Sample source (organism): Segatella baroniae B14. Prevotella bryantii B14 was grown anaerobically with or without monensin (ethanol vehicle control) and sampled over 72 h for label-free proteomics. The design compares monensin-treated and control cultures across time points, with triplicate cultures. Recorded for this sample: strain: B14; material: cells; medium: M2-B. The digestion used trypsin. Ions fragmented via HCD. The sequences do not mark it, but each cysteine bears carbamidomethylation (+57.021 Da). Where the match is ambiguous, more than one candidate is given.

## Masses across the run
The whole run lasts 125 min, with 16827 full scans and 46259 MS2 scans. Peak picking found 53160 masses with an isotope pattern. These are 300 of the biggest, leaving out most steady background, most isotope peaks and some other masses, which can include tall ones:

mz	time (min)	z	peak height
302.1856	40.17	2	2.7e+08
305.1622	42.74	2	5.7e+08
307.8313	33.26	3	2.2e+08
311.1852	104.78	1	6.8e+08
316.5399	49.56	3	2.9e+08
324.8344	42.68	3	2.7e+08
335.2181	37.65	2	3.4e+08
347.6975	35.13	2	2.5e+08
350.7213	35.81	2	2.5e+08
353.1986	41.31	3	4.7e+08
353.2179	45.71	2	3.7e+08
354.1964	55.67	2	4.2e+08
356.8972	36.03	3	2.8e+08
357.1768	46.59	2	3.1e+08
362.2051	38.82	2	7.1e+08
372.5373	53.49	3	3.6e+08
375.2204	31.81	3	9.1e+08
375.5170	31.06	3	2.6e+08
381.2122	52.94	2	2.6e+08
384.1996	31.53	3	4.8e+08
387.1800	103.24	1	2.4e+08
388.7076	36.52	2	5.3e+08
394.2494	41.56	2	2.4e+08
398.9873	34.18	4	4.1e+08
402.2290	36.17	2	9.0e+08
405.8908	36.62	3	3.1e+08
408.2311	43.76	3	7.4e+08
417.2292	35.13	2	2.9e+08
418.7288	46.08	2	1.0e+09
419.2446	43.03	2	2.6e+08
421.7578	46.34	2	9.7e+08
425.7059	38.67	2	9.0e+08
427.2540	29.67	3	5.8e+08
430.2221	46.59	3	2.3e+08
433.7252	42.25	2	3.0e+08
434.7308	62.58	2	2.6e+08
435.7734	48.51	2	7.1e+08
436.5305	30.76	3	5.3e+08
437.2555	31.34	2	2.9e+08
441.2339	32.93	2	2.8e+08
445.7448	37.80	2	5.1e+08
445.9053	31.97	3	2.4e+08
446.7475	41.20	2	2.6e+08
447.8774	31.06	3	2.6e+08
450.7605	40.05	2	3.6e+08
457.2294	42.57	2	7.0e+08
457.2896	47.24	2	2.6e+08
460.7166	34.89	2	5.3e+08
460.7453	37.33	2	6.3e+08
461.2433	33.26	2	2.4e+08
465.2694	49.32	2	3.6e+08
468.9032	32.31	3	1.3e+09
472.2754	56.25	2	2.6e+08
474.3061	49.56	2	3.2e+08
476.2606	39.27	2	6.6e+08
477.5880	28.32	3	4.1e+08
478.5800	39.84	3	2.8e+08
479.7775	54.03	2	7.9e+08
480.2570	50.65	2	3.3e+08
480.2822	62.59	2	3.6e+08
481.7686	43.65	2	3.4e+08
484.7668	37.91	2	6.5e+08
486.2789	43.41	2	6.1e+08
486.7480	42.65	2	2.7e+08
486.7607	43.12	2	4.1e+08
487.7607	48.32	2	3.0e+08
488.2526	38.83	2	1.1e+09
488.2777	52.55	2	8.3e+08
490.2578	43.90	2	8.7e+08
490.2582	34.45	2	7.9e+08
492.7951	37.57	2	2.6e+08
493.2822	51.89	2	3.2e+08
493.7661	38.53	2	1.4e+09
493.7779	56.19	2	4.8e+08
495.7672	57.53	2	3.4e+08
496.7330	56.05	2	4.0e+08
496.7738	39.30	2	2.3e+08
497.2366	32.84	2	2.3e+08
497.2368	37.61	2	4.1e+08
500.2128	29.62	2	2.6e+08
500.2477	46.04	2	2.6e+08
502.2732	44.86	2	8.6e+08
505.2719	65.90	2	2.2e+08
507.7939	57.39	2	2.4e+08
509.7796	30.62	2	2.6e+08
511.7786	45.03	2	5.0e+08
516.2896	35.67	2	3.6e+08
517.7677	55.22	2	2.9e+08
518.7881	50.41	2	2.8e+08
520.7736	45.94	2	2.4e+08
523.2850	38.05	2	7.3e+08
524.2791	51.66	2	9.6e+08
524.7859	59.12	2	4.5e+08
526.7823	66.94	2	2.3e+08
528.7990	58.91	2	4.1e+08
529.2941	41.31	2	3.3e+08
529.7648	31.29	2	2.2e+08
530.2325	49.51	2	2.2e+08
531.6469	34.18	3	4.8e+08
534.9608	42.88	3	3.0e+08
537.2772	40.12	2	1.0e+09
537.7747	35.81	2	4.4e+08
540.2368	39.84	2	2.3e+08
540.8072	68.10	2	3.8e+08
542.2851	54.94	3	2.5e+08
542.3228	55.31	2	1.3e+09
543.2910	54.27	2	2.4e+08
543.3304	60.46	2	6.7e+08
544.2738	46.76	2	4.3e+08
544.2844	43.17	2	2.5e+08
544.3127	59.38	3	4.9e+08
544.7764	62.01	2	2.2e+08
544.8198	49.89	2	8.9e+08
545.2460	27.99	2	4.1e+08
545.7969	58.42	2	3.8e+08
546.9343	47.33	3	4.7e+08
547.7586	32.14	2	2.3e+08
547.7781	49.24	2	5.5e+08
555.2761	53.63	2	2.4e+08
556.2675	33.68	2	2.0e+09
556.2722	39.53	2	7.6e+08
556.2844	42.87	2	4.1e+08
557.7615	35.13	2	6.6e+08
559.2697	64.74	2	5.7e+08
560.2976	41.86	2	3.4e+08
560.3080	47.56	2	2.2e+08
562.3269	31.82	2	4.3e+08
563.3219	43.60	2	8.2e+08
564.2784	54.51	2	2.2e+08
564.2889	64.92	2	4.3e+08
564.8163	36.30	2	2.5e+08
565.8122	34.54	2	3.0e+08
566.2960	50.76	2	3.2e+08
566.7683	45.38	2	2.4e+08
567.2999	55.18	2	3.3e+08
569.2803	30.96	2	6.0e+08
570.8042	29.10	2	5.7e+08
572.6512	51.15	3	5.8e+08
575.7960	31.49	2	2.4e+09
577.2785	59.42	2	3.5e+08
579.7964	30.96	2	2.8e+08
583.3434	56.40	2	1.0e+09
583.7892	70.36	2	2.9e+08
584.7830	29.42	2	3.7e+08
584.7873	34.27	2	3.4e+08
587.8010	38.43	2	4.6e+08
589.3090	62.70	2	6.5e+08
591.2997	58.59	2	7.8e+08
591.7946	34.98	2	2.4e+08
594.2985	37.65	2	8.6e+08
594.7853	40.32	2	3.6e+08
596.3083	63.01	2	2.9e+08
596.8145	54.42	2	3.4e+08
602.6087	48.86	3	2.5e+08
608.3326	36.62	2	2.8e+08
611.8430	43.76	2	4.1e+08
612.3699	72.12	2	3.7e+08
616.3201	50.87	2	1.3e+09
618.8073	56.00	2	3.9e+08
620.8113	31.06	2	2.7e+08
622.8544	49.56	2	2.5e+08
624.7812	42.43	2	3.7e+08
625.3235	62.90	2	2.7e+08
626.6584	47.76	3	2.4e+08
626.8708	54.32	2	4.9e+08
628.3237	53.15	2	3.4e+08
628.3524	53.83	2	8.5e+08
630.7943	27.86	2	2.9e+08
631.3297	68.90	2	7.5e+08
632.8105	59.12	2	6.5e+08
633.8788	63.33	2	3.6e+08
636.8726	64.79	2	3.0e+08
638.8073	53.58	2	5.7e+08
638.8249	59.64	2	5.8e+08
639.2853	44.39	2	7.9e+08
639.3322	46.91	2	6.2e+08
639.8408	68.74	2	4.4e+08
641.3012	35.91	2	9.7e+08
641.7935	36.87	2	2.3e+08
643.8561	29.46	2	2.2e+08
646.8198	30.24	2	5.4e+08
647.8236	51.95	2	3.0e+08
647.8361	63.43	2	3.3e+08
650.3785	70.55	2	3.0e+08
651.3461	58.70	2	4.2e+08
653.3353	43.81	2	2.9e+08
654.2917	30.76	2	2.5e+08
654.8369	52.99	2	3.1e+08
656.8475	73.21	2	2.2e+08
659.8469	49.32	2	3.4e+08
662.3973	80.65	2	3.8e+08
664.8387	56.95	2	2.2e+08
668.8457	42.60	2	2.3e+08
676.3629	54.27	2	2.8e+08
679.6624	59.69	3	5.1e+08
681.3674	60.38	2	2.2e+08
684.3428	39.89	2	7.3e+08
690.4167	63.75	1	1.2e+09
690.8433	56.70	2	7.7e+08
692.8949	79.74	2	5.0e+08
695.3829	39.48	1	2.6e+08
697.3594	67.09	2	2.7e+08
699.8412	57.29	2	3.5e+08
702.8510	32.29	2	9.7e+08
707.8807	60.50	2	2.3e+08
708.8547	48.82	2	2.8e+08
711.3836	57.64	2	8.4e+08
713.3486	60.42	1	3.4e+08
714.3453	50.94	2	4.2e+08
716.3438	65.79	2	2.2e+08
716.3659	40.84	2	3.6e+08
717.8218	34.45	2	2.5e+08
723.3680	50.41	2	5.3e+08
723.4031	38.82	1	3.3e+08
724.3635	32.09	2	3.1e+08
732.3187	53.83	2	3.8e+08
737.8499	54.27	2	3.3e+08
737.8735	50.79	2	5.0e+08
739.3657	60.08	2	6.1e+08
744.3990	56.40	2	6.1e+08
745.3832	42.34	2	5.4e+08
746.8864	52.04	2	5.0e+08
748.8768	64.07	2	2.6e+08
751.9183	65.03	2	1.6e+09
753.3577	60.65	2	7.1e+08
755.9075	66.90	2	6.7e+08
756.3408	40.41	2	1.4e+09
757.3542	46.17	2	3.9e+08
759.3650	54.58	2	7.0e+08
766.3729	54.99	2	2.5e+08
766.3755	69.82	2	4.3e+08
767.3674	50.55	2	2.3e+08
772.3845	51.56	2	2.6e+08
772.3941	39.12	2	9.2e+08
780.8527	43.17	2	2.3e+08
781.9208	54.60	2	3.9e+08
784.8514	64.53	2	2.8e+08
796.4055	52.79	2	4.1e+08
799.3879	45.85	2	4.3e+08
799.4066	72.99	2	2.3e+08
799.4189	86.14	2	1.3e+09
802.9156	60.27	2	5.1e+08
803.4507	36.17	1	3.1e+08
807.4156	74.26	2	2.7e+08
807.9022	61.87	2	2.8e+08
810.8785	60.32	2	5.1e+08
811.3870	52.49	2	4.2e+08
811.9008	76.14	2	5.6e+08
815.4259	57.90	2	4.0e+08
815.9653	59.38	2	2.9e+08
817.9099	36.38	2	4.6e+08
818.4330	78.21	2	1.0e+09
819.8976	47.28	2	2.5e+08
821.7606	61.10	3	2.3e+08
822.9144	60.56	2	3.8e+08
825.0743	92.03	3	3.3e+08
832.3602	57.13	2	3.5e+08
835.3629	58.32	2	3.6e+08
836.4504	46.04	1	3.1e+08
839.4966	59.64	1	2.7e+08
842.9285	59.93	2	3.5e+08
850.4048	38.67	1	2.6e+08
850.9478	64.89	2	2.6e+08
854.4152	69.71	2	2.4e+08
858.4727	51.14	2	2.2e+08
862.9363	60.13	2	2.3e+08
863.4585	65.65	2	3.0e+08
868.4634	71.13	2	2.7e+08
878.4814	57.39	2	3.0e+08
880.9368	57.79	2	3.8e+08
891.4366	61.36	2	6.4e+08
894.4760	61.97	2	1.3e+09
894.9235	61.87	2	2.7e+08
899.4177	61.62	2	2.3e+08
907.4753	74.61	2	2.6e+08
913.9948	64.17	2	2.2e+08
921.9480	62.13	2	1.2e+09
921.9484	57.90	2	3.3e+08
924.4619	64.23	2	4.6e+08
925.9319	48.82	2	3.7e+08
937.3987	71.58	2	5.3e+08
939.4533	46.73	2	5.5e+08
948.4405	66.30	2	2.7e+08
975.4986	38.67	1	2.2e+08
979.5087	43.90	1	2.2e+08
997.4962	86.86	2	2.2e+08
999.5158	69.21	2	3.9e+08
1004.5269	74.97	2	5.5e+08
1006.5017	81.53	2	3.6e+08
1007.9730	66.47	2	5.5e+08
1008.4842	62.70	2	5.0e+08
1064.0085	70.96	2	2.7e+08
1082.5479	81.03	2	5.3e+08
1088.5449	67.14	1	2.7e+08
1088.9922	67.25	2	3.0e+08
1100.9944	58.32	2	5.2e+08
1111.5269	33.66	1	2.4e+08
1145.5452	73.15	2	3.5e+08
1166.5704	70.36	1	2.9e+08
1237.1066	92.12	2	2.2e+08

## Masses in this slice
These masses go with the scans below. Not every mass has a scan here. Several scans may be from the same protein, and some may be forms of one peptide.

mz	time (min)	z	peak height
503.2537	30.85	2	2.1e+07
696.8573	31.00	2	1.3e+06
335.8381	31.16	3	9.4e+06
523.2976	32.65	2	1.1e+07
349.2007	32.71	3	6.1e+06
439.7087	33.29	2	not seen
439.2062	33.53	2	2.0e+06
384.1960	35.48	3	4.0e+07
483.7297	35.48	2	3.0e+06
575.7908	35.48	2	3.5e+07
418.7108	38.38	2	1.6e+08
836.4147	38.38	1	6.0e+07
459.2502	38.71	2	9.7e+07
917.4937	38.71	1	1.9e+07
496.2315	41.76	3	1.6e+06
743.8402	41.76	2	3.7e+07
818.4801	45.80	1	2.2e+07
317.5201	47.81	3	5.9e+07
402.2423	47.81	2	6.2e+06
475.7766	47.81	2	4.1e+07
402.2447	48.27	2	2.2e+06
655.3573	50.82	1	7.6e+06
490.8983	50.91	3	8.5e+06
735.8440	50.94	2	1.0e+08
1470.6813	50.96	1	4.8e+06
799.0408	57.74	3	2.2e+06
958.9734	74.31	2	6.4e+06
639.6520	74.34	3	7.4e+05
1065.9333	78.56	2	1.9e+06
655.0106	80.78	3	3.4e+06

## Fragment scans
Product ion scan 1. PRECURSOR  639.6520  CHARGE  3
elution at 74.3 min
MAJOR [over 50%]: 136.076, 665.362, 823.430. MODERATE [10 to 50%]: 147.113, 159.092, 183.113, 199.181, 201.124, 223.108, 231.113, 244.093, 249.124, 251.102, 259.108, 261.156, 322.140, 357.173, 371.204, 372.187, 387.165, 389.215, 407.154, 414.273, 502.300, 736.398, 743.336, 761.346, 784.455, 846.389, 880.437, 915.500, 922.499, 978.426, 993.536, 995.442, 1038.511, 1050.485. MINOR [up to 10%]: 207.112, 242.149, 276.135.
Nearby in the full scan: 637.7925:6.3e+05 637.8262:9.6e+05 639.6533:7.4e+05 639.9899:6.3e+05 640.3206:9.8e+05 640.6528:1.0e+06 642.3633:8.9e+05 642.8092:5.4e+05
What each peak is:
y1	147.11
y2	261.16
y3	389.22
y4	502.30
y5	665.36
y6	736.40
y7	823.43
y8	922.50
y9	993.54
b6	761.35
b8	995.44
y3-H2O	371.20
y3-NH3	372.19
b2-H2O	259.11
b3-H2O	387.17
b6-H2O	743.34
b8-NH3	978.43
a2	249.12
internal-QL	242.15
internal-NE	244.09
internal-FQ	276.14
internal-SAY	322.14
internal-NEY	407.15
Imm-Y	136.08
Sequences that fit:
1) EFQLNEYAVSAYLQNK (prob. 99%)
Source protein: TPR domain protein (PBR_1107, D8E017, Segatella baroniae)

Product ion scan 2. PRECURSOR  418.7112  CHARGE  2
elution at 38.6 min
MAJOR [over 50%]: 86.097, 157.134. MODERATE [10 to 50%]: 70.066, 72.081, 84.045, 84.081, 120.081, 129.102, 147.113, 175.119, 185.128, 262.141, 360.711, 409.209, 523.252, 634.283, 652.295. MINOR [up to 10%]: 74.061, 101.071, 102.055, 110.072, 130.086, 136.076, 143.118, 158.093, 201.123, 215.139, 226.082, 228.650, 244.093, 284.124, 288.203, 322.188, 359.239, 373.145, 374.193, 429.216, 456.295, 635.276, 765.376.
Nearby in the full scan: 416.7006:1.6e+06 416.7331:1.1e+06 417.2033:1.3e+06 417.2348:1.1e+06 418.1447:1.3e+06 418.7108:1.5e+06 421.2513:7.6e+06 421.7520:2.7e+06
What each peak is:
y1	147.11
y2	262.14
y3	409.21
y4	523.25
y5	652.30
y6	765.38
b2	185.13
y1-H2O	129.10
y1-NH3	130.09
y5-H2O	634.28
a2	157.13
internal-EN-H2O	226.08
internal-EN	244.09
Imm-E-H2O	84.05
Imm-K-NH3	84.08
Imm-L/I	86.10
Imm-E	102.06
Imm-F	120.08
Sequences that fit:
1) ALENFDK (prob. 99%)
Source protein: TPR domain protein (PBR_1107, D8E017, Segatella baroniae)

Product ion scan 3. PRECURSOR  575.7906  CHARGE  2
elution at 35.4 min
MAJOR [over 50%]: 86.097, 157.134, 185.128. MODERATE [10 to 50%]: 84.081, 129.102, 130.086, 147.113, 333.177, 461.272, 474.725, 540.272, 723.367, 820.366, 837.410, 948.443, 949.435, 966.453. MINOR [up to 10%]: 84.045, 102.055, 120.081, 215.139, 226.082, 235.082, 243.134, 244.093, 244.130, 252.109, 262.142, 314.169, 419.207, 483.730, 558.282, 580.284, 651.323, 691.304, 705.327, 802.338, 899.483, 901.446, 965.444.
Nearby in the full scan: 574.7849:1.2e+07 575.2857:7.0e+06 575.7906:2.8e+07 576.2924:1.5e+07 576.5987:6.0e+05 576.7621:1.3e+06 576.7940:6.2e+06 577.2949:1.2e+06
Relative to scan 2, this peptide measures about 314.16 Da heavier. The peaks in common include scan 2's b2, y1 and y2. Shifted by that mass: that scan's y3 to 723.37 (y6 here), y4 to 837.41 (y7 here), y5 to 966.45 (y8 here).
What each peak is:
y1	147.11
y2	262.14
y3	333.18
y4	461.27
y6	723.37
y7	837.41
y7^2	419.21
y8	966.45
y8^2	483.73
y9^2	540.27
b2	185.13
b3	314.17
y1-H2O	129.10
y1-NH3	130.09
y2-H2O	244.13
y8-H2O	948.44
y8-NH3	949.44
y8-H2O^2	474.73
a2	157.13
internal-LE-CO	215.14
internal-EN-H2O	226.08
internal-LE	243.13
internal-EN	244.09
Imm-E-H2O	84.05
Imm-K-NH3	84.08
Imm-L/I	86.10
Imm-E	102.06
Imm-F	120.08
Sequences that fit:
1) ALENFDKADK (prob. 99%)
Source protein: TPR domain protein (PBR_1107, D8E017, Segatella baroniae)

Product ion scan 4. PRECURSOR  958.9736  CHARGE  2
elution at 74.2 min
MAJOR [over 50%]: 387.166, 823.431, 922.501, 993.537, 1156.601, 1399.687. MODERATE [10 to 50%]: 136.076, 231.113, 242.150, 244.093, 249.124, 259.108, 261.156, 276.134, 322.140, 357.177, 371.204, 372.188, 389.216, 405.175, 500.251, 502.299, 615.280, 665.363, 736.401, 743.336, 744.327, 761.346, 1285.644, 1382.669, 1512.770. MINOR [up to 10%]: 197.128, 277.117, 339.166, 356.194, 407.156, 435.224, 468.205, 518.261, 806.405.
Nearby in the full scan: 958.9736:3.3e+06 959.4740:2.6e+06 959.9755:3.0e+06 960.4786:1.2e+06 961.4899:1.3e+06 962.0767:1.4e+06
The same neutral mass as scan 1, in a different charge state and at about the same time. Shared peaks include that scan's y2, y3, y4, y5, y6, y7, y8 and y9.
What each peak is:
y2	261.16
y3	389.22
y4	502.30
y5	665.36
y6	736.40
y7	823.43
y8	922.50
y9	993.54
y10	1156.60
y11	1285.64
y12	1399.69
y13	1512.77
b2	277.12
b3	405.18
b4	518.26
b6	761.35
y3-H2O	371.20
y3-NH3	372.19
y7-NH3	806.41
y12-NH3	1382.67
b2-H2O	259.11
b3-H2O	387.17
b4-H2O	500.25
b5-NH3	615.28
b6-H2O	743.34
b6-NH3	744.33
a2	249.12
internal-QL	242.15
internal-NE	244.09
internal-FQ	276.13
internal-SAY	322.14
internal-LNE-H2O	339.17
internal-QLN	356.19
internal-LNE	357.18
internal-NEY	407.16
internal-SAYL	435.22
Imm-Y	136.08
Sequences that fit:
1) EFQLNEYAVSAYLQNK (prob. 99%)
Source protein: TPR domain protein (PBR_1107, D8E017, Segatella baroniae)

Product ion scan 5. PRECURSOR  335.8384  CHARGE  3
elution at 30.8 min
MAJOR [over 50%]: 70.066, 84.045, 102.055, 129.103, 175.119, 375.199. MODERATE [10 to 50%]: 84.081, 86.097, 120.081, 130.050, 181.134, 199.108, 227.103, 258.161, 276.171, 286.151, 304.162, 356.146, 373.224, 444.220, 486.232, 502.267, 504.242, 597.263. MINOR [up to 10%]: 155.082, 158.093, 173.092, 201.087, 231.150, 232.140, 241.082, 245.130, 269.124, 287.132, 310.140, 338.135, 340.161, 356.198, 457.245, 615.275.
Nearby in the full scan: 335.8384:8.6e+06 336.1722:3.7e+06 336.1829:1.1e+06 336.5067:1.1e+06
What each peak is:
y1	175.12
y2	304.16
y3	375.20
y4	504.24
b2	276.17
b3	373.22
b4	502.27
y1-NH3	158.09
y2-H2O	286.15
y2-NH3	287.13
y4-H2O	486.23
y5-H2O	615.28
b2-H2O	258.16
b3-NH3	356.20
internal-EA-CO	173.09
internal-PE-CO	199.11
internal-EA	201.09
internal-PE	227.10
internal-FP	245.13
internal-PEE-H2O	338.14
internal-PEE	356.15
Imm-P	70.07
Imm-E-H2O	84.05
Imm-K-NH3	84.08
Imm-E	102.06
Imm-F	120.08
Sequences that fit:
1) KFPEEAER (prob. 99%)
Source protein: TPR domain protein (PBR_1107, D8E017, Segatella baroniae)

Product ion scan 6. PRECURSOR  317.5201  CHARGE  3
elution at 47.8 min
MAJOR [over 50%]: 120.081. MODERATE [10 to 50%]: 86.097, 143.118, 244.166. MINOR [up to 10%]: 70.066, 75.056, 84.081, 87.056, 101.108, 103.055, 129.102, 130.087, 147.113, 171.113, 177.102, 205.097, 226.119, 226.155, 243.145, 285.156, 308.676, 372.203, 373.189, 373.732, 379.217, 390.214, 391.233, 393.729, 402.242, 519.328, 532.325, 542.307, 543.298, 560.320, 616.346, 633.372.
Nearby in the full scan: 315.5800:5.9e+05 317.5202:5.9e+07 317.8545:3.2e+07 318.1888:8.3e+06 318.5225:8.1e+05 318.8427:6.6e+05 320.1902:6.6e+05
What each peak is:
y1	147.11
y2	244.17
y3	391.23
y4	519.33
y5	633.37
y6^2	373.73
y7^2	402.24
b2	205.10
b5	560.32
y1-H2O	129.10
y1-NH3	130.09
y2-H2O	226.16
y5-NH3	616.35
y5-NH3^2	308.68
y7-NH3^2	393.73
b5-H2O	542.31
b5-NH3	543.30
a2	177.10
a5	532.33
internal-GI-CO	143.12
internal-GI	171.11
internal-NK	243.15
internal-GIN	285.16
internal-NKF	390.21
Imm-P	70.07
Imm-K-NH3	84.08
Imm-L/I	86.10
Imm-N	87.06
Imm-K	101.11
Imm-F	120.08
Sequences that fit:
1) FGINKFPK (prob. 99%)
Source protein: TPR domain protein (PBR_1107, D8E017, Segatella baroniae)

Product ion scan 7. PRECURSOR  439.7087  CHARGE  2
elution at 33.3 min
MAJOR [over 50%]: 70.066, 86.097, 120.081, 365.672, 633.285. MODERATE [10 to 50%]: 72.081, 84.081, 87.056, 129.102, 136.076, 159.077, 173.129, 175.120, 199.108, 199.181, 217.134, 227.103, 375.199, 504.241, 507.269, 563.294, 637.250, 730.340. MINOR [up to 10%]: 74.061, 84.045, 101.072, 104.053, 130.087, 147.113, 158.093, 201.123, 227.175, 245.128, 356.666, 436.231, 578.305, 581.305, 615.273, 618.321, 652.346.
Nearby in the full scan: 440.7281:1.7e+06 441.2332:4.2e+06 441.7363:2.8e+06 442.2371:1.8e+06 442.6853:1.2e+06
What each peak is:
y1	175.12
y3	375.20
y4	504.24
y5	633.29
y6	730.34
y6^2	365.67
b2	245.13
y1-NH3	158.09
y5-H2O	615.27
y6-H2O^2	356.67
a2	217.13
internal-PE-CO	199.11
internal-PE	227.10
Imm-P	70.07
Imm-E-H2O	84.05
Imm-F	120.08
Sequences that fit:
1) FPEEAER picked at isotope +1 (prob. 99%)
Source protein: TPR domain protein (PBR_1107, D8E017, Segatella baroniae)

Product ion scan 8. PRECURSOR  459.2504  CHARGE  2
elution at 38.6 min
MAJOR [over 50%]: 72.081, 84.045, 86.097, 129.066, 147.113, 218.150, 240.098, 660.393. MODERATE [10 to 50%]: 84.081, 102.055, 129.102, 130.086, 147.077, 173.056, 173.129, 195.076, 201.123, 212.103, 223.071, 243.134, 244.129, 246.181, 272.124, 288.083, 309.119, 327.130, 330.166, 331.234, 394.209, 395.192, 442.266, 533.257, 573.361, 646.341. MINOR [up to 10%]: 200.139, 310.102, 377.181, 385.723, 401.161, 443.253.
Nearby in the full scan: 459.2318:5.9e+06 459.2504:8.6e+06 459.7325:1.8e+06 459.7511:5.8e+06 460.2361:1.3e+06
What each peak is:
y1	147.11
y2	218.15
y3	331.23
y5	573.36
y6	660.39
y1-H2O	129.10
y1-NH3	130.09
y2-H2O	200.14
y2-NH3	201.12
y4-H2O	442.27
y4-NH3	443.25
y7-H2O^2	385.72
b2-H2O	240.10
b3-H2O	327.13
a1	102.06
internal-LE	243.13
internal-SLE	330.17
Imm-E-H2O	84.05
Imm-K-NH3	84.08
Imm-L/I	86.10
Sequences that fit:
1) EQSLELAK (prob. 99%)
Source protein: TPR domain protein (PBR_1107, D8E017, Segatella baroniae)

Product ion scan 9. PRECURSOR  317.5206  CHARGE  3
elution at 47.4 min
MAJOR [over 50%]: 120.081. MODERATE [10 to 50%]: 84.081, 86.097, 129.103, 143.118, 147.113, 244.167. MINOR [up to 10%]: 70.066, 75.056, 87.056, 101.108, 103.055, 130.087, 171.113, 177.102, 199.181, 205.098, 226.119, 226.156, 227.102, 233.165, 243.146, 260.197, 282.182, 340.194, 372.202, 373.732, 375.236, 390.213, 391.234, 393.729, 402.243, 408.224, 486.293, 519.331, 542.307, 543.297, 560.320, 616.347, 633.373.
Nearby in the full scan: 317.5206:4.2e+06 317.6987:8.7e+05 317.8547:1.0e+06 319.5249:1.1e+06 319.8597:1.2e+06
The same precursor as scan 6 and at about the same time. Shared peaks include scan 6's b5, y1, y2, y3, y4, y5, y6^2 and y7^2.
What each peak is:
y1	147.11
y2	244.17
y3	391.23
y4	519.33
y5	633.37
y6^2	373.73
y7^2	402.24
b2	205.10
b5	560.32
y1-H2O	129.10
y1-NH3	130.09
y2-H2O	226.16
y5-NH3	616.35
y7-NH3^2	393.73
b5-H2O	542.31
b5-NH3	543.30
a2	177.10
internal-GI-CO	143.12
internal-GI	171.11
internal-NK	243.15
internal-NKF	390.21
Imm-P	70.07
Imm-K-NH3	84.08
Imm-L/I	86.10
Imm-N	87.06
Imm-K	101.11
Imm-F	120.08
Sequences that fit:
1) FGINKFPK (prob. 99%)
Source protein: TPR domain protein (PBR_1107, D8E017, Segatella baroniae)

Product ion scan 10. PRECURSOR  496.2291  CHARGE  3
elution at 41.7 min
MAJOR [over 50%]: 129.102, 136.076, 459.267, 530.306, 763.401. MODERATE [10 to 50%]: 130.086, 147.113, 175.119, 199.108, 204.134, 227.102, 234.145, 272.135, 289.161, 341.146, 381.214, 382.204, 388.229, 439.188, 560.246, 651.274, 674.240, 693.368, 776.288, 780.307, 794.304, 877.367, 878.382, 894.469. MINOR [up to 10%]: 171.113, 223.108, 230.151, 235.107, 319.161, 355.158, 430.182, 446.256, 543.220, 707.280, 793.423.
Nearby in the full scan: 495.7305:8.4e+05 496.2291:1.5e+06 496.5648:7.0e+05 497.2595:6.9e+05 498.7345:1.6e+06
What each peak is:
y1	175.12
y2	289.16
y3	388.23
y4	459.27
y5	530.31
y6	693.37
b5	560.25
b6	707.28
b7	794.30
y2-NH3	272.14
b5-NH3	543.22
internal-AV	171.11
internal-YA	235.11
Imm-Y	136.08
Sequences that fit:
1) NPQGYM(+15.99)SYAAVNR (prob. 99%)
Source protein: TPR domain protein (PBR_1107, D8E017, Segatella baroniae)

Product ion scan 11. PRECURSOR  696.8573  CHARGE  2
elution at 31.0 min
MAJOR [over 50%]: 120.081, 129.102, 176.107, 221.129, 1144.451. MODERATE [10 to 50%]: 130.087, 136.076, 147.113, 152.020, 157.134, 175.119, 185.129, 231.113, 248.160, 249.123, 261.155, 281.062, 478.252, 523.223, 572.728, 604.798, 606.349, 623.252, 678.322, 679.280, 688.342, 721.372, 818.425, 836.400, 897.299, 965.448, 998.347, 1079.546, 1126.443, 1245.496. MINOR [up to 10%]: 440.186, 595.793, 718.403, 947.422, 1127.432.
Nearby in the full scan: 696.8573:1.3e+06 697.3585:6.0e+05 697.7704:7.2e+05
Relative to scan 3, the neutral mass is about 242.13 Da heavier. The peaks in common include scan 3's b2 and y1. Moved by the same mass, divided by the ion's charge: that scan's y7 to 1079.55 (y9 here), y8^2 to 604.80 (y10^2 here).
What each peak is:
y1	147.11
y2	261.16
y9	1079.55
y10^2	604.80
b2	185.13
y1-H2O	129.10
y1-NH3	130.09
y10-H2O^2	595.79
a2	157.13
precursor-NH3^2	688.34
Imm-F	120.08
Sequences that fit:
1) ALENFDKADKNK (prob. 90%)
Source protein: TPR domain protein (PBR_1107, D8E017, Segatella baroniae)

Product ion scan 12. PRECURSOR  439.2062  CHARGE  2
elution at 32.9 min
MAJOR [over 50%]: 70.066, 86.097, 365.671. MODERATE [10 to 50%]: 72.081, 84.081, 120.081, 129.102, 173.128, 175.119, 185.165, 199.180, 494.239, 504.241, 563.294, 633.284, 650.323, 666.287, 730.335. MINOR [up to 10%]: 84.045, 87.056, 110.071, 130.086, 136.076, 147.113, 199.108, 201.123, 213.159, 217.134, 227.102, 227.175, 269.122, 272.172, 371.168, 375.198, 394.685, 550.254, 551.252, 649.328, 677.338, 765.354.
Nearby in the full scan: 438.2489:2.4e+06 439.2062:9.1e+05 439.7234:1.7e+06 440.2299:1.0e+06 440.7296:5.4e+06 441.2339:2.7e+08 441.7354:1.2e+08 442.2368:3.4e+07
Relative to scan 5, the neutral mass is about 128.10 Da lighter. Recurring here: that scan's y1, y3 and y4.
What each peak is:
y1	175.12
y3	375.20
y4	504.24
y5	633.28
y6	730.34
y6^2	365.67
a2	217.13
Imm-P	70.07
Imm-E-H2O	84.05
Imm-F	120.08
Sequences that fit:
1) FPEEAER (prob. 99%)
Source protein: TPR domain protein (PBR_1107, D8E017, Segatella baroniae)

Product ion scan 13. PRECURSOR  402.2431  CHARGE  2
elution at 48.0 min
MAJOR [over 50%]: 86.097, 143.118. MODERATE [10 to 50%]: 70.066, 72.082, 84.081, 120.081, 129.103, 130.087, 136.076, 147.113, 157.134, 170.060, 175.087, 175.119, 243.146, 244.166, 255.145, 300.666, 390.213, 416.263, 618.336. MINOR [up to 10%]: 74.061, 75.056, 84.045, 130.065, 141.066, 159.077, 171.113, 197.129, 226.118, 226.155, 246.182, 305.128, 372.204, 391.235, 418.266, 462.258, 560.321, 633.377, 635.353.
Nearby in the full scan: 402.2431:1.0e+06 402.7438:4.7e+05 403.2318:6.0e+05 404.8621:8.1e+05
Compared with scan 6, this peptide measures about 147.07 Da lighter. The peaks in common include scan 6's y1, y2, y3 and y5.
What each peak is:
y1	147.11
y2	244.17
y3	391.24
y5	633.38
b2	171.11
b5	560.32
y1-H2O	129.10
y1-NH3	130.09
y2-H2O	226.16
a2	143.12
internal-NK	243.15
internal-NKF	390.21
Imm-P	70.07
Imm-K-NH3	84.08
Imm-L/I	86.10
Imm-F	120.08
Sequences that fit:
1) GINKFPK (prob. 95%)
Source protein: TPR domain protein (PBR_1107, D8E017, Segatella baroniae)

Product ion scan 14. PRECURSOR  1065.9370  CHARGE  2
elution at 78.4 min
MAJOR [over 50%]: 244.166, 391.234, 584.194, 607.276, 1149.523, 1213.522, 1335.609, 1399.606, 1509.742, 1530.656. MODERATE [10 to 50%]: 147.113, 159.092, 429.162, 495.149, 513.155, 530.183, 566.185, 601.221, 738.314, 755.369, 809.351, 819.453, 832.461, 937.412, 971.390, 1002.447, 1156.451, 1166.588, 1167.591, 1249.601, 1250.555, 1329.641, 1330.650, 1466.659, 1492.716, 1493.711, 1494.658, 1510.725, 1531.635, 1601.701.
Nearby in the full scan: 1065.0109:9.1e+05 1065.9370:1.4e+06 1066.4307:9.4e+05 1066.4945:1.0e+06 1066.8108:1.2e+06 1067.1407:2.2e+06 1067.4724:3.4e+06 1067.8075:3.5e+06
What each peak is:
y1	147.11
y2	244.17
y5	607.28
y6	738.31
y7	809.35
y8	937.41
y10	1213.52
y11	1399.61
y12	1530.66
b6	530.18
b7	601.22
y10-CH4SO	1149.52
y11-CH4SO	1335.61
b6-NH3	513.16
b7-NH3	584.19
Imm-W	159.09
Sequences that fit:
1) DDGGNAAMWFEQAMTM(+15.99)DPK (prob. 90%)
Source protein: TPR domain protein (PBR_1107, D8E017, Segatella baroniae)

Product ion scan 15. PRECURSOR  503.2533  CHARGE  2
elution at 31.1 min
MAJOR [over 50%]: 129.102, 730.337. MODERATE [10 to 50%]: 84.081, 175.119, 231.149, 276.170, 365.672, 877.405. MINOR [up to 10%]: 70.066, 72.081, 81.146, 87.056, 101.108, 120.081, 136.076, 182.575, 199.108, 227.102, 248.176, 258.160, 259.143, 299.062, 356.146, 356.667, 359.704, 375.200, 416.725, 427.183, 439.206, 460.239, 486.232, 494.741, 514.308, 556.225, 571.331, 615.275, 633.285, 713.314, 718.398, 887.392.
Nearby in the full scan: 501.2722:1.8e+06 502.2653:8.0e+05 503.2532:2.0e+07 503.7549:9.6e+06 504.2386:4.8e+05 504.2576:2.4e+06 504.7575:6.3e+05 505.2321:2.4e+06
Same neutral mass as scan 5, at another charge and at about the same time. The peaks in common include that scan's b2, y1 and y3.
What each peak is:
y1	175.12
y3	375.20
y5	633.29
y6	730.34
y6^2	365.67
y7	877.41
y7^2	439.21
b2	276.17
y4-H2O	486.23
y5-H2O	615.28
y6-NH3	713.31
y6-H2O^2	356.67
b2-H2O	258.16
b2-NH3	259.14
a1	101.11
a2	248.18
precursor-NH3^2	494.74
internal-PE-CO	199.11
internal-PE	227.10
internal-PEE	356.15
internal-PEEA	427.18
internal-PEEAE	556.23
Imm-P	70.07
Imm-K-NH3	84.08
Imm-F	120.08
Sequences that fit:
1) KFPEEAER (prob. 99%)
Source protein: TPR domain protein (PBR_1107, D8E017, Segatella baroniae)

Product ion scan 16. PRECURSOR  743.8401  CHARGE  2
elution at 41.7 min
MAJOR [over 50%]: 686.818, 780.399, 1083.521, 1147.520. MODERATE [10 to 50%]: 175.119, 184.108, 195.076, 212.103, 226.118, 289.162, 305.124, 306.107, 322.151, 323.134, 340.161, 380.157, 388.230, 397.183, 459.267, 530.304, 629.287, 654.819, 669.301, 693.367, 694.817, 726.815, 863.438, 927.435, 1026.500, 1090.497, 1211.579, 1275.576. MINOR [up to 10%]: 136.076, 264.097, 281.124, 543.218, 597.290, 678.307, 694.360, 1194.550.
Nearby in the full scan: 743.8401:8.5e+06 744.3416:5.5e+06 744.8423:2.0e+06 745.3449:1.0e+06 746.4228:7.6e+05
Same neutral mass as scan 10, in a different charge state and at about the same time. Recurring here: scan 10's y1, y2, y3, y4, y5 and y6.
What each peak is:
y1	175.12
y2	289.16
y3	388.23
y4	459.27
y5	530.30
y6	693.37
y7	780.40
y8	927.44
y9	1090.50
y10	1147.52
y11	1275.58
y12^2	686.82
b2	212.10
b3	340.16
b4	397.18
y8-CH4SO	863.44
y9-CH4SO	1026.50
y10-CH4SO	1083.52
y11-CH4SO	1211.58
y11-H2O^2	629.29
y12-CH4SO^2	654.82
y12-NH3^2	678.31
b2-NH3	195.08
b3-H2O	322.15
b3-NH3	323.13
b4-NH3	380.16
b5-NH3	543.22
a2	184.11
internal-PQ	226.12
Imm-Y	136.08
Sequences that fit:
1) NPQGYM(+15.99)SYAAVNR (prob. 99%)
Source protein: TPR domain protein (PBR_1107, D8E017, Segatella baroniae)

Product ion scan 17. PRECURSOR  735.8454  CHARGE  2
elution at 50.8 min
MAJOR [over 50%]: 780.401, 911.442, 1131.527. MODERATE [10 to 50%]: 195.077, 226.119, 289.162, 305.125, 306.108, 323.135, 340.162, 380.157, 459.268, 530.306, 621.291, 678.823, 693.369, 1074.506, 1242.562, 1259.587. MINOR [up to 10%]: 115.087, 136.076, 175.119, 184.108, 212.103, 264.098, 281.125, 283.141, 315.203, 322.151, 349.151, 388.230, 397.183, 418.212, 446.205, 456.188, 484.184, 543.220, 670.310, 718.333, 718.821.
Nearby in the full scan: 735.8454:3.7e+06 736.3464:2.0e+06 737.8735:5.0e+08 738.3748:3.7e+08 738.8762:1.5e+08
Compared with scan 10, this peptide measures about 15.99 Da lighter. Shared peaks include scan 10's y1, y2, y3, y4, y5 and y6.
What each peak is:
y1	175.12
y2	289.16
y3	388.23
y4	459.27
y5	530.31
y6	693.37
y7	780.40
y8	911.44
y9	1074.51
y10	1131.53
y11	1259.59
y12^2	678.82
b2	212.10
b3	340.16
b4	397.18
y11-NH3	1242.56
y11-H2O^2	621.29
y12-NH3^2	670.31
b2-NH3	195.08
b3-H2O	322.15
b3-NH3	323.14
b4-NH3	380.16
b5-NH3	543.22
a2	184.11
internal-PQ	226.12
internal-PQG	283.14
internal-QGY	349.15
internal-PQGY	446.21
Imm-Y	136.08
Sequences that fit:
1) NPQGYMSYAAVNR (prob. 99%)
Source protein: TPR domain protein (PBR_1107, D8E017, Segatella baroniae)

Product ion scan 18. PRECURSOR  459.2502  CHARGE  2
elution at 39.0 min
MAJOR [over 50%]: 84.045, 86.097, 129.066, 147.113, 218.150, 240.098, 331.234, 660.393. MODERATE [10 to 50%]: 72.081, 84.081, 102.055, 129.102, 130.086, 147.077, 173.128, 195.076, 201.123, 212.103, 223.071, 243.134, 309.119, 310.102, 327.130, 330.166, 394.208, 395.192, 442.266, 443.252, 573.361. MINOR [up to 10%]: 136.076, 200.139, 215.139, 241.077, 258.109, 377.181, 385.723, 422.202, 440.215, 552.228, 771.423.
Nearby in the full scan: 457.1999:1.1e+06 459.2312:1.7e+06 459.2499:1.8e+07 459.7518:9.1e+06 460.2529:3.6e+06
The same precursor as scan 8 and at about the same time. Recurring here: that scan's y1, y2, y3, y5 and y6.
What each peak is:
y1	147.11
y2	218.15
y3	331.23
y5	573.36
y6	660.39
b2	258.11
y1-H2O	129.10
y1-NH3	130.09
y2-H2O	200.14
y2-NH3	201.12
y4-H2O	442.27
y4-NH3	443.25
y7-NH3	771.42
y7-H2O^2	385.72
b2-H2O	240.10
b3-H2O	327.13
b4-H2O	440.22
a1	102.06
internal-LE-CO	215.14
internal-LE	243.13
internal-SLE	330.17
Imm-E-H2O	84.05
Imm-K-NH3	84.08
Imm-L/I	86.10
Sequences that fit:
1) EQSLELAK (prob. 99%)
Source protein: TPR domain protein (PBR_1107, D8E017, Segatella baroniae)

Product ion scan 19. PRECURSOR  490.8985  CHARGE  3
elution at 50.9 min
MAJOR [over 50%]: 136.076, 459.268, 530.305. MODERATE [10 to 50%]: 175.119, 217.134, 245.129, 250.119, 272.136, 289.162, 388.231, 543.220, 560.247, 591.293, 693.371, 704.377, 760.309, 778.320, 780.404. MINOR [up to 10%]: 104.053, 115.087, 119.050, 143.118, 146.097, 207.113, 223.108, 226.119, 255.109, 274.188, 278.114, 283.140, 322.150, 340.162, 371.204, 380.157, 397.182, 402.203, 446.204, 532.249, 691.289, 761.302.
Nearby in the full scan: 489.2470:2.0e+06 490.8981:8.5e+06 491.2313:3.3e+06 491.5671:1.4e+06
Same neutral mass as scan 17, at another charge and at about the same time. Recurring here: that scan's b4, y1, y2, y3, y4, y5, y6 and y7.
What each peak is:
y1	175.12
y2	289.16
y3	388.23
y4	459.27
y5	530.31
y6	693.37
y7	780.40
b3	340.16
b4	397.18
b5	560.25
b6	691.29
b7	778.32
y2-NH3	272.14
y3-NH3	371.20
b3-H2O	322.15
b4-NH3	380.16
b5-NH3	543.22
b7-H2O	760.31
a5	532.25
internal-PQ	226.12
internal-PQG	283.14
internal-PQGY	446.20
Imm-M	104.05
Imm-Y	136.08
Sequences that fit:
1) NPQGYMSYAAVNR (prob. 99%)
Source protein: TPR domain protein (PBR_1107, D8E017, Segatella baroniae)

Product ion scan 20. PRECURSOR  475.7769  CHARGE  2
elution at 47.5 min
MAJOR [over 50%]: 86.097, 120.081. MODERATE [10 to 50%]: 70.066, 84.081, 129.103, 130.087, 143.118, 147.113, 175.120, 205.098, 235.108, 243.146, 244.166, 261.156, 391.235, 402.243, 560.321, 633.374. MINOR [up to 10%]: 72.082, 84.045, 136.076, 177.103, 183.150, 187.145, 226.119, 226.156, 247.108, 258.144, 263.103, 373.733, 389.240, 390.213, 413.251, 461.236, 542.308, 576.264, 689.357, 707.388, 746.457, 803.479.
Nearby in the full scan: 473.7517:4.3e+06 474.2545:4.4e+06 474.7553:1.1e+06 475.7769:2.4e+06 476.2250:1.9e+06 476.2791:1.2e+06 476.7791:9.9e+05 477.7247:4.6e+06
The same neutral mass as scan 9, at another charge and at about the same time. The peaks in common include scan 9's b2, b5, y1, y2, y3, y5, y6^2 and y7^2.
What each peak is:
y1	147.11
y2	244.17
y3	391.24
y5	633.37
y6	746.46
y6^2	373.73
y7	803.48
y7^2	402.24
b2	205.10
b5	560.32
b6	707.39
y1-H2O	129.10
y1-NH3	130.09
y2-H2O	226.16
b5-H2O	542.31
a2	177.10
internal-NK	243.15
internal-NKF	390.21
internal-GINK	413.25
Imm-P	70.07
Imm-K-NH3	84.08
Imm-L/I	86.10
Imm-F	120.08
Sequences that fit:
1) FGINKFPK (prob. 99%)
Source protein: TPR domain protein (PBR_1107, D8E017, Segatella baroniae)

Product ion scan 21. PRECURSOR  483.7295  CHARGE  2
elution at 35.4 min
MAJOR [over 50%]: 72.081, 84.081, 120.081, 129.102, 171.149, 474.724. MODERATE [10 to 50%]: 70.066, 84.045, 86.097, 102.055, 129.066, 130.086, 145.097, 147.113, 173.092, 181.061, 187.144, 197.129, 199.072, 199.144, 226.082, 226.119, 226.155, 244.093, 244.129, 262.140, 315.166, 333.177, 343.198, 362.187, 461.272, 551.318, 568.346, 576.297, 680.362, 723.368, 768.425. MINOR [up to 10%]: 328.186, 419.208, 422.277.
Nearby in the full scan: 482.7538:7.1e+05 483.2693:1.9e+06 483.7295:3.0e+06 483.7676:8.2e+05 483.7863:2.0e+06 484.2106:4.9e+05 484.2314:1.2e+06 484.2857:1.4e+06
Compared with scan 3, this peptide measures about 184.12 Da lighter. The two peak together, so the shorter may have broken off the longer in the ion source. Shared peaks include scan 3's y1, y2, y3, y4, y6 and y7^2.
What each peak is:
y1	147.11
y2	262.14
y3	333.18
y4	461.27
y5	576.30
y6	723.37
y6^2	362.19
y7^2	419.21
b2	244.09
y1-H2O	129.10
y1-NH3	130.09
y2-H2O	244.13
y3-H2O	315.17
b2-H2O	226.08
a1	102.06
precursor-H2O^2	474.72
Imm-E-H2O	84.05
Imm-K-NH3	84.08
Imm-F	120.08
Sequences that fit:
1) ENFDKADK (prob. 99%)
Source protein: TPR domain protein (PBR_1107, D8E017, Segatella baroniae)

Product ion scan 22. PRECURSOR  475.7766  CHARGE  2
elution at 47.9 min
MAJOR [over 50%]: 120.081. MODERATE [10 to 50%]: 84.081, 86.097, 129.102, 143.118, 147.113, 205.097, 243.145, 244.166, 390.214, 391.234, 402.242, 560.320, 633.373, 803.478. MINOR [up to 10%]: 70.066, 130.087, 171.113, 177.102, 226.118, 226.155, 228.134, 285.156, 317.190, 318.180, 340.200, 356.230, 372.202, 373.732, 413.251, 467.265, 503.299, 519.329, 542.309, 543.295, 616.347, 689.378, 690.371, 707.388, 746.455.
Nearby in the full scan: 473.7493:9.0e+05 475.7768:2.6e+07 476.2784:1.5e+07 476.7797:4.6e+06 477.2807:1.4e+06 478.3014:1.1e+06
Same neutral mass as scan 6, at another charge and at about the same time. Shared peaks include that scan's b5, y1, y2, y3, y4, y5, y6^2 and y7^2.
What each peak is:
y1	147.11
y2	244.17
y3	391.23
y4	519.33
y5	633.37
y5^2	317.19
y6	746.46
y6^2	373.73
y7	803.48
y7^2	402.24
b2	205.10
b3	318.18
b5	560.32
b6	707.39
y1-H2O	129.10
y1-NH3	130.09
y2-H2O	226.16
y5-NH3	616.35
b5-H2O	542.31
b5-NH3	543.30
b6-H2O	689.38
a2	177.10
precursor-NH3^2	467.27
internal-GI-CO	143.12
internal-GI	171.11
internal-IN	228.13
internal-NK	243.15
internal-GIN	285.16
internal-INK	356.23
internal-NKF	390.21
internal-GINK	413.25
internal-INKF	503.30
Imm-P	70.07
Imm-K-NH3	84.08
Imm-L/I	86.10
Imm-F	120.08
Sequences that fit:
1) FGINKFPK (prob. 99%)
Source protein: TPR domain protein (PBR_1107, D8E017, Segatella baroniae)

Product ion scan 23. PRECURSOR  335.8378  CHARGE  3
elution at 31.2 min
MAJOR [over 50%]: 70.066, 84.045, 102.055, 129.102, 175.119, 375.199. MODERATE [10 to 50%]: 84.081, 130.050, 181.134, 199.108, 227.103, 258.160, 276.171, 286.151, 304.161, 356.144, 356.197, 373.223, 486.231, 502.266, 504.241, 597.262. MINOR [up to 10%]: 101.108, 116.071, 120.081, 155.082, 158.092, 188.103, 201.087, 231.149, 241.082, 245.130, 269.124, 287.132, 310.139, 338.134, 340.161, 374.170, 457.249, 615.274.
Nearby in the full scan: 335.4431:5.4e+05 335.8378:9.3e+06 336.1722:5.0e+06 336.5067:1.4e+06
Same neutral mass as scan 15, in a different charge state and at about the same time. Shared peaks include that scan's b2, y1 and y3.
What each peak is:
y1	175.12
y2	304.16
y3	375.20
y3^2	188.10
y4	504.24
b2	276.17
b3	373.22
b4	502.27
y1-NH3	158.09
y2-H2O	286.15
y2-NH3	287.13
y4-H2O	486.23
y5-H2O	615.27
b2-H2O	258.16
b3-NH3	356.20
a1	101.11
internal-PE-CO	199.11
internal-EA	201.09
internal-PE	227.10
internal-FP	245.13
internal-PEE-H2O	338.13
internal-PEE	356.14
internal-FPE	374.17
Imm-P	70.07
Imm-E-H2O	84.05
Imm-K-NH3	84.08
Imm-E	102.06
Imm-F	120.08
Sequences that fit:
1) KFPEEAER (prob. 99%)
Source protein: TPR domain protein (PBR_1107, D8E017, Segatella baroniae)

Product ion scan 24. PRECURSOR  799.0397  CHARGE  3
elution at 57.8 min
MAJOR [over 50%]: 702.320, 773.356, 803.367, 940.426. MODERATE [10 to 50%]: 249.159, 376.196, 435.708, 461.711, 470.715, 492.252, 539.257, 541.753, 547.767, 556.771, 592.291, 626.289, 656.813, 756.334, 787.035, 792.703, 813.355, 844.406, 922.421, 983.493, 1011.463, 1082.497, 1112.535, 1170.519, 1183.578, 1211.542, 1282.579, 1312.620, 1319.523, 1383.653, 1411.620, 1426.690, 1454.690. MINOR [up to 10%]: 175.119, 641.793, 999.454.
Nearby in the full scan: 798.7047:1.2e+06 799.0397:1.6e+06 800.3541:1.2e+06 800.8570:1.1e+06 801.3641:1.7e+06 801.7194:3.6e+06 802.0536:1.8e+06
What each peak is:
y1	175.12
y4	376.20
y5	539.26
y6	702.32
y7	803.37
y8	940.43
y8^2	470.72
y9	1011.46
y10	1082.50
y10^2	541.75
y11	1211.54
y12	1282.58
y12^2	641.79
y13	1411.62
b5	626.29
b6	773.36
b7^2	435.71
b8	983.49
b8^2	492.25
b9	1112.54
b9^2	556.77
b10	1183.58
b10^2	592.29
b11	1312.62
b11^2	656.81
b12	1383.65
b13	1454.69
y8-H2O	922.42
y8-H2O^2	461.71
b6-NH3	756.33
b9-H2O^2	547.77
a13	1426.69
precursor-H2O^3	792.70
Sequences that fit:
1) QERPDFPIEAEAAHTYYSGGR picked at isotope +1 (prob. 99%)
Source protein: TPR domain protein (PBR_1107, D8E017, Segatella baroniae)

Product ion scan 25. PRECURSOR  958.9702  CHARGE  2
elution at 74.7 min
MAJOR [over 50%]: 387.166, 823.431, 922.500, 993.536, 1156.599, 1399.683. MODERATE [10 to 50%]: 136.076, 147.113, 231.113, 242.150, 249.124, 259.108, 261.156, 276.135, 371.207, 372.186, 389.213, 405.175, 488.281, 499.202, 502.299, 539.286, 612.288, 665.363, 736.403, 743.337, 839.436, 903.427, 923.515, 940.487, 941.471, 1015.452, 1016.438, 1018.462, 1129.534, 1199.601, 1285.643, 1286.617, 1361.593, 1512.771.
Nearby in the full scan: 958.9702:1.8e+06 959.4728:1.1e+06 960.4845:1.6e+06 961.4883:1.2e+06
The same precursor as scan 4 and at about the same time. Shared peaks include that scan's y6, y7, y8, y9, y10, y11, y12 and y13.
What each peak is:
y1	147.11
y2	261.16
y3	389.21
y4	502.30
y5	665.36
y6	736.40
y7	823.43
y8	922.50
y9	993.54
y10	1156.60
y11	1285.64
y12	1399.68
y13	1512.77
b3	405.18
y3-H2O	371.21
y3-NH3	372.19
b2-H2O	259.11
b3-H2O	387.17
b6-H2O	743.34
a2	249.12
internal-QL	242.15
internal-FQ	276.14
Imm-Y	136.08
Sequences that fit:
1) EFQLNEYAVSAYLQNK (prob. 99%)
Source protein: TPR domain protein (PBR_1107, D8E017, Segatella baroniae)

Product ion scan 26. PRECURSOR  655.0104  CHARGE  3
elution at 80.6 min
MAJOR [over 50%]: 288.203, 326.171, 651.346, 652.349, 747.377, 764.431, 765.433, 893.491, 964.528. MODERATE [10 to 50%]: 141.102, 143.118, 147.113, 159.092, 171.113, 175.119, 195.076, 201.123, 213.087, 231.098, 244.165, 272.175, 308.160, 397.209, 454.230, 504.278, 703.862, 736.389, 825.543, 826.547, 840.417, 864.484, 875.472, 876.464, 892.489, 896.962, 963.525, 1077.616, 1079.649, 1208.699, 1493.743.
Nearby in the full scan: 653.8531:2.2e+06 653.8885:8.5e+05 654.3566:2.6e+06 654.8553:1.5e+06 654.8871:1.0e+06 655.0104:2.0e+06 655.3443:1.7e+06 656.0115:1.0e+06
What each peak is:
y1	147.11
y6	736.39
y7	864.48
y12^2	703.86
y13	1493.74
y13^2	747.38
y14^2	840.42
y15^2	896.96
b2	171.11
a2	143.12
Imm-W	159.09
Sequences that fit:
1) VALWSADDLQKFEEAIK (prob. 90%)
Source protein: TPR domain protein (PBR_1107, D8E017, Segatella baroniae)
Another precursor seems to contribute: ETLAQIFTDIR, 2+, precursor 653.85. Ions: y1 175.12, b2 231.10, y2 288.20, y4 504.28, y5 651.35, y6 764.43, y7 892.49, y8 963.53

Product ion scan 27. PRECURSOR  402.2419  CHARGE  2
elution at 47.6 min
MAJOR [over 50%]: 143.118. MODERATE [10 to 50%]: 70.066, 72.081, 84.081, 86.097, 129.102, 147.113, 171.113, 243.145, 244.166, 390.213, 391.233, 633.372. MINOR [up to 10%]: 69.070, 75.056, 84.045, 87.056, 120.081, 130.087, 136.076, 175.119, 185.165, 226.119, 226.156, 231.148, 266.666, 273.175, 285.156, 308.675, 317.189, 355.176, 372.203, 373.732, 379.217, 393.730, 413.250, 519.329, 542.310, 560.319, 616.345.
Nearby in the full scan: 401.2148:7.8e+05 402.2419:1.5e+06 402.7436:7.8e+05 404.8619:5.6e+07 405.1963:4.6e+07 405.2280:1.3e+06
Same precursor as scan 13 and at about the same time. Shared peaks include that scan's b2, b5, y1, y2, y3 and y5.
What each peak is:
y1	147.11
y2	244.17
y3	391.23
y4	519.33
y5	633.37
y5^2	317.19
y6^2	373.73
b2	171.11
b3	285.16
b4	413.25
b5	560.32
y1-H2O	129.10
y1-NH3	130.09
y2-H2O	226.16
y5-NH3	616.35
y5-NH3^2	308.68
b5-H2O	542.31
a2	143.12
precursor-NH3^2	393.73
internal-NK	243.15
internal-NKF	390.21
Imm-P	70.07
Imm-K-NH3	84.08
Imm-L/I	86.10
Imm-N	87.06
Imm-F	120.08
Sequences that fit:
1) GINKFPK (prob. 99%)
Source protein: TPR domain protein (PBR_1107, D8E017, Segatella baroniae)

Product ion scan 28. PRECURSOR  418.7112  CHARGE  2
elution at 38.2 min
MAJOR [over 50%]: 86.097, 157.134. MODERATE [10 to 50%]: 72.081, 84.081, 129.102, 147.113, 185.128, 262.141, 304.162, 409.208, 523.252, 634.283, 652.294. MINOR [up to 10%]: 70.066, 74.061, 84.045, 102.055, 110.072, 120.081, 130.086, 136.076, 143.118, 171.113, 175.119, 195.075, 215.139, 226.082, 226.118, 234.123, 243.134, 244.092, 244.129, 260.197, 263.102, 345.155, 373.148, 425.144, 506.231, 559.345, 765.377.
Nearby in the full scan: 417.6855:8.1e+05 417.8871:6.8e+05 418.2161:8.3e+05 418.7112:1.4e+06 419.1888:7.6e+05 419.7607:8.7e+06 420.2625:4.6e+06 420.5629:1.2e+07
The same precursor as scan 2 and at about the same time. Recurring here: scan 2's b2, y1, y2, y3, y4, y5 and y6.
What each peak is:
y1	147.11
y2	262.14
y3	409.21
y4	523.25
y5	652.29
y6	765.38
b2	185.13
y1-H2O	129.10
y1-NH3	130.09
y2-H2O	244.13
y5-H2O	634.28
a2	157.13
internal-LE-CO	215.14
internal-EN-H2O	226.08
internal-LE	243.13
internal-EN	244.09
internal-FD	263.10
Imm-E-H2O	84.05
Imm-K-NH3	84.08
Imm-L/I	86.10
Imm-E	102.06
Imm-F	120.08
Sequences that fit:
1) ALENFDK (prob. 99%)
Source protein: TPR domain protein (PBR_1107, D8E017, Segatella baroniae)

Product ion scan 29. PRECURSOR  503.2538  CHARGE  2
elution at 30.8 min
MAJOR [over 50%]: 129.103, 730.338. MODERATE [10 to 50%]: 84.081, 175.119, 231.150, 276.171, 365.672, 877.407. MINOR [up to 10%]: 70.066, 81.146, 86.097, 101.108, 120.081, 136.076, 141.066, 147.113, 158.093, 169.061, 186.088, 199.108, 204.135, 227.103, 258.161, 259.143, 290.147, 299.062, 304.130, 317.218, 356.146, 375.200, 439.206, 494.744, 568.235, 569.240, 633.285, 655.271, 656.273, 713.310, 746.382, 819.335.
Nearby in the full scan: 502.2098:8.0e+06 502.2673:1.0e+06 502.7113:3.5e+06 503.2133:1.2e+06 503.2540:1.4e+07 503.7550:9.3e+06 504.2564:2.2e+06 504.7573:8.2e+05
Same neutral mass as scan 5, at another charge and at about the same time. Recurring here: scan 5's b2, y1 and y3.
What each peak is:
y1	175.12
y3	375.20
y5	633.29
y6	730.34
y6^2	365.67
y7	877.41
y7^2	439.21
b2	276.17
y1-NH3	158.09
y6-NH3	713.31
b2-H2O	258.16
b2-NH3	259.14
a1	101.11
precursor-NH3^2	494.74
internal-PE-CO	199.11
internal-PE	227.10
internal-PEE	356.15
Imm-P	70.07
Imm-K-NH3	84.08
Imm-F	120.08
Sequences that fit:
1) KFPEEAER (prob. 99%)
Source protein: TPR domain protein (PBR_1107, D8E017, Segatella baroniae)

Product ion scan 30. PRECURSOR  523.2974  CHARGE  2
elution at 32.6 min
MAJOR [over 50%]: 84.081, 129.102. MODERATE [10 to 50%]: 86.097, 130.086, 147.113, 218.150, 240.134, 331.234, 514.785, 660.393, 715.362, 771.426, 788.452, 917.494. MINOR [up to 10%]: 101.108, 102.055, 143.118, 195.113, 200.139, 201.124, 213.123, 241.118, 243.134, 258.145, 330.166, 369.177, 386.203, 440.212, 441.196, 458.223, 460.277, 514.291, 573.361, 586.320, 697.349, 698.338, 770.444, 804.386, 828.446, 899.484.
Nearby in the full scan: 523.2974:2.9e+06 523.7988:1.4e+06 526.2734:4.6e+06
Compared with scan 8, this peptide measures about 128.09 Da heavier. The peaks in common include scan 8's y1, y2, y3, y5 and y6.
What each peak is:
y1	147.11
y2	218.15
y3	331.23
y4	460.28
y5	573.36
y6	660.39
y7	788.45
y8	917.49
b2	258.15
b3	386.20
b5	586.32
b6	715.36
b7	828.45
b8	899.48
y1-H2O	129.10
y1-NH3	130.09
y2-H2O	200.14
y2-NH3	201.12
y7-H2O	770.44
y7-NH3	771.43
b2-H2O	240.13
b2-NH3	241.12
b3-NH3	369.18
b6-H2O	697.35
b6-NH3	698.34
a1	101.11
precursor-H2O^2	514.29
precursor-NH3^2	514.79
internal-LE	243.13
internal-SLE	330.17
internal-EQSL	458.22
Imm-K-NH3	84.08
Imm-L/I	86.10
Imm-E	102.06
Sequences that fit:
1) KEQSLELAK (prob. 99%)
Source protein: TPR domain protein (PBR_1107, D8E017, Segatella baroniae)

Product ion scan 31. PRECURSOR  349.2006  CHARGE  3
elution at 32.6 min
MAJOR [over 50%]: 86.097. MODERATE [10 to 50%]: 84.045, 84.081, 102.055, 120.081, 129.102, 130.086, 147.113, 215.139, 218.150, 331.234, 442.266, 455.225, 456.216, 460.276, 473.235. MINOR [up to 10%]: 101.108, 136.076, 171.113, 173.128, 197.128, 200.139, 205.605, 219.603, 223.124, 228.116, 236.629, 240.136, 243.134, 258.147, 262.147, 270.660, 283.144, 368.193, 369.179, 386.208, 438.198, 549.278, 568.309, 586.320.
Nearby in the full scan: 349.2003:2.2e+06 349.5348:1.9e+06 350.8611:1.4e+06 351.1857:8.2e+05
The same neutral mass as scan 30, at another charge and at about the same time. Recurring here: that scan's b2, b3, b5, y1, y2, y3 and y4.
What each peak is:
y1	147.11
y2	218.15
y3	331.23
y4	460.28
b2	258.15
b3	386.21
b4	473.24
b5	586.32
y1-H2O	129.10
y1-NH3	130.09
y2-H2O	200.14
y4-H2O	442.27
b2-H2O	240.14
b3-H2O	368.19
b3-NH3	369.18
b4-H2O	455.23
b4-H2O^2	228.12
b5-H2O	568.31
a1	101.11
internal-LE-CO	215.14
internal-LE	243.13
Imm-E-H2O	84.05
Imm-K-NH3	84.08
Imm-L/I	86.10
Imm-E	102.06
Sequences that fit:
1) KEQSLELAK (prob. 99%)
Source protein: TPR domain protein (PBR_1107, D8E017, Segatella baroniae)

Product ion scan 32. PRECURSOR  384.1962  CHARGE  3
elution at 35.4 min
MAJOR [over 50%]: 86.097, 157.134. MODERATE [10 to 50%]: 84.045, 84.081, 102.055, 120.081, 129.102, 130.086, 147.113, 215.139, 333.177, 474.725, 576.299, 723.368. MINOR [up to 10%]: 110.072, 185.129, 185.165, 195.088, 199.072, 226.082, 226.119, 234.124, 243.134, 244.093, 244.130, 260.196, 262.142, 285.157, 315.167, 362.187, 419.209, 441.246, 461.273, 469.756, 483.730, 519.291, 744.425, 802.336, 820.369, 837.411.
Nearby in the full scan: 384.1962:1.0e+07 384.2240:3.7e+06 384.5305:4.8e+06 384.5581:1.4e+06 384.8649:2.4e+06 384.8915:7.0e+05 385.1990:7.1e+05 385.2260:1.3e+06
Same neutral mass as scan 3, in a different charge state and at about the same time. Shared peaks include scan 3's y1, y2, y3, y4, y6, y7, y7^2 and y8^2.
What each peak is:
y1	147.11
y2	262.14
y3	333.18
y4	461.27
y5	576.30
y6	723.37
y6^2	362.19
y7	837.41
y7^2	419.21
y8^2	483.73
b2	185.13
y1-H2O	129.10
y1-NH3	130.09
y2-H2O	244.13
y3-H2O	315.17
y8-H2O^2	474.73
a2	157.13
internal-LE-CO	215.14
internal-EN-H2O	226.08
internal-LE	243.13
internal-EN	244.09
Imm-E-H2O	84.05
Imm-K-NH3	84.08
Imm-L/I	86.10
Imm-E	102.06
Imm-F	120.08
Sequences that fit:
1) ALENFDKADK (prob. 99%)
Source protein: TPR domain protein (PBR_1107, D8E017, Segatella baroniae)

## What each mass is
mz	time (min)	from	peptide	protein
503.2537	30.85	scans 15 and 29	KFPEEAER	TPR domain protein (D8E017)
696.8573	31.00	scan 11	ALENFDKADKNK	TPR domain protein (D8E017)
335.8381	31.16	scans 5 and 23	KFPEEAER	TPR domain protein (D8E017)
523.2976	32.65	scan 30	KEQSLELAK	TPR domain protein (D8E017)
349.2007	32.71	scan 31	KEQSLELAK	TPR domain protein (D8E017)
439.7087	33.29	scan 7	FPEEAER picked at isotope +1	TPR domain protein (D8E017)
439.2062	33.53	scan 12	FPEEAER	TPR domain protein (D8E017)
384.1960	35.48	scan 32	ALENFDKADK	TPR domain protein (D8E017)
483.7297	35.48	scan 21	ENFDKADK	TPR domain protein (D8E017)
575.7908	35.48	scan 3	ALENFDKADK	TPR domain protein (D8E017)
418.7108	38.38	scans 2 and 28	ALENFDK	TPR domain protein (D8E017)
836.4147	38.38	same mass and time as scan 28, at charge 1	ALENFDK	TPR domain protein (D8E017)
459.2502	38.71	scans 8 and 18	EQSLELAK	TPR domain protein (D8E017)
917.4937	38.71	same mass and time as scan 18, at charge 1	EQSLELAK	TPR domain protein (D8E017)
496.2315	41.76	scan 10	NPQGYM(+15.99)SYAAVNR	TPR domain protein (D8E017)
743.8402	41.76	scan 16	NPQGYM(+15.99)SYAAVNR	TPR domain protein (D8E017)
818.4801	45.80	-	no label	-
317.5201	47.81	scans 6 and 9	FGINKFPK	TPR domain protein (D8E017)
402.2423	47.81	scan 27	GINKFPK	TPR domain protein (D8E017)
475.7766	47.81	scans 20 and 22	FGINKFPK	TPR domain protein (D8E017)
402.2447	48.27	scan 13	GINKFPK	TPR domain protein (D8E017)
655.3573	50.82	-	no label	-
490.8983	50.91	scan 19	NPQGYMSYAAVNR	TPR domain protein (D8E017)
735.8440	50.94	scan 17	NPQGYMSYAAVNR	TPR domain protein (D8E017)
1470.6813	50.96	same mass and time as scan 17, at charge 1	NPQGYMSYAAVNR	TPR domain protein (D8E017)
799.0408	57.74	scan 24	QERPDFPIEAEAAHTYYSGGR picked at isotope +1	TPR domain protein (D8E017)
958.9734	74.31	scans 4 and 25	EFQLNEYAVSAYLQNK	TPR domain protein (D8E017)
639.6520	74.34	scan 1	EFQLNEYAVSAYLQNK	TPR domain protein (D8E017)
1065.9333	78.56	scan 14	DDGGNAAMWFEQAMTM(+15.99)DPK	TPR domain protein (D8E017)
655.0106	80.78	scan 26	VALWSADDLQKFEEAIK	TPR domain protein (D8E017)

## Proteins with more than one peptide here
- Scans 1, 2, 3, 4, 5, 6, 7, 8, 9, 10, 11, 12, 13, 14, 15, 16, 17, 18, 19, 20, 21, 22, 23, 24, 25, 26, 27, 28, 29, 30, 31 and 32: 15 peptides of TPR domain protein (PBR_1107, D8E017, Segatella baroniae). These scans cover residues 104-143, 150-170, 174-185, 188-220 and 227-243 of its 466 residues.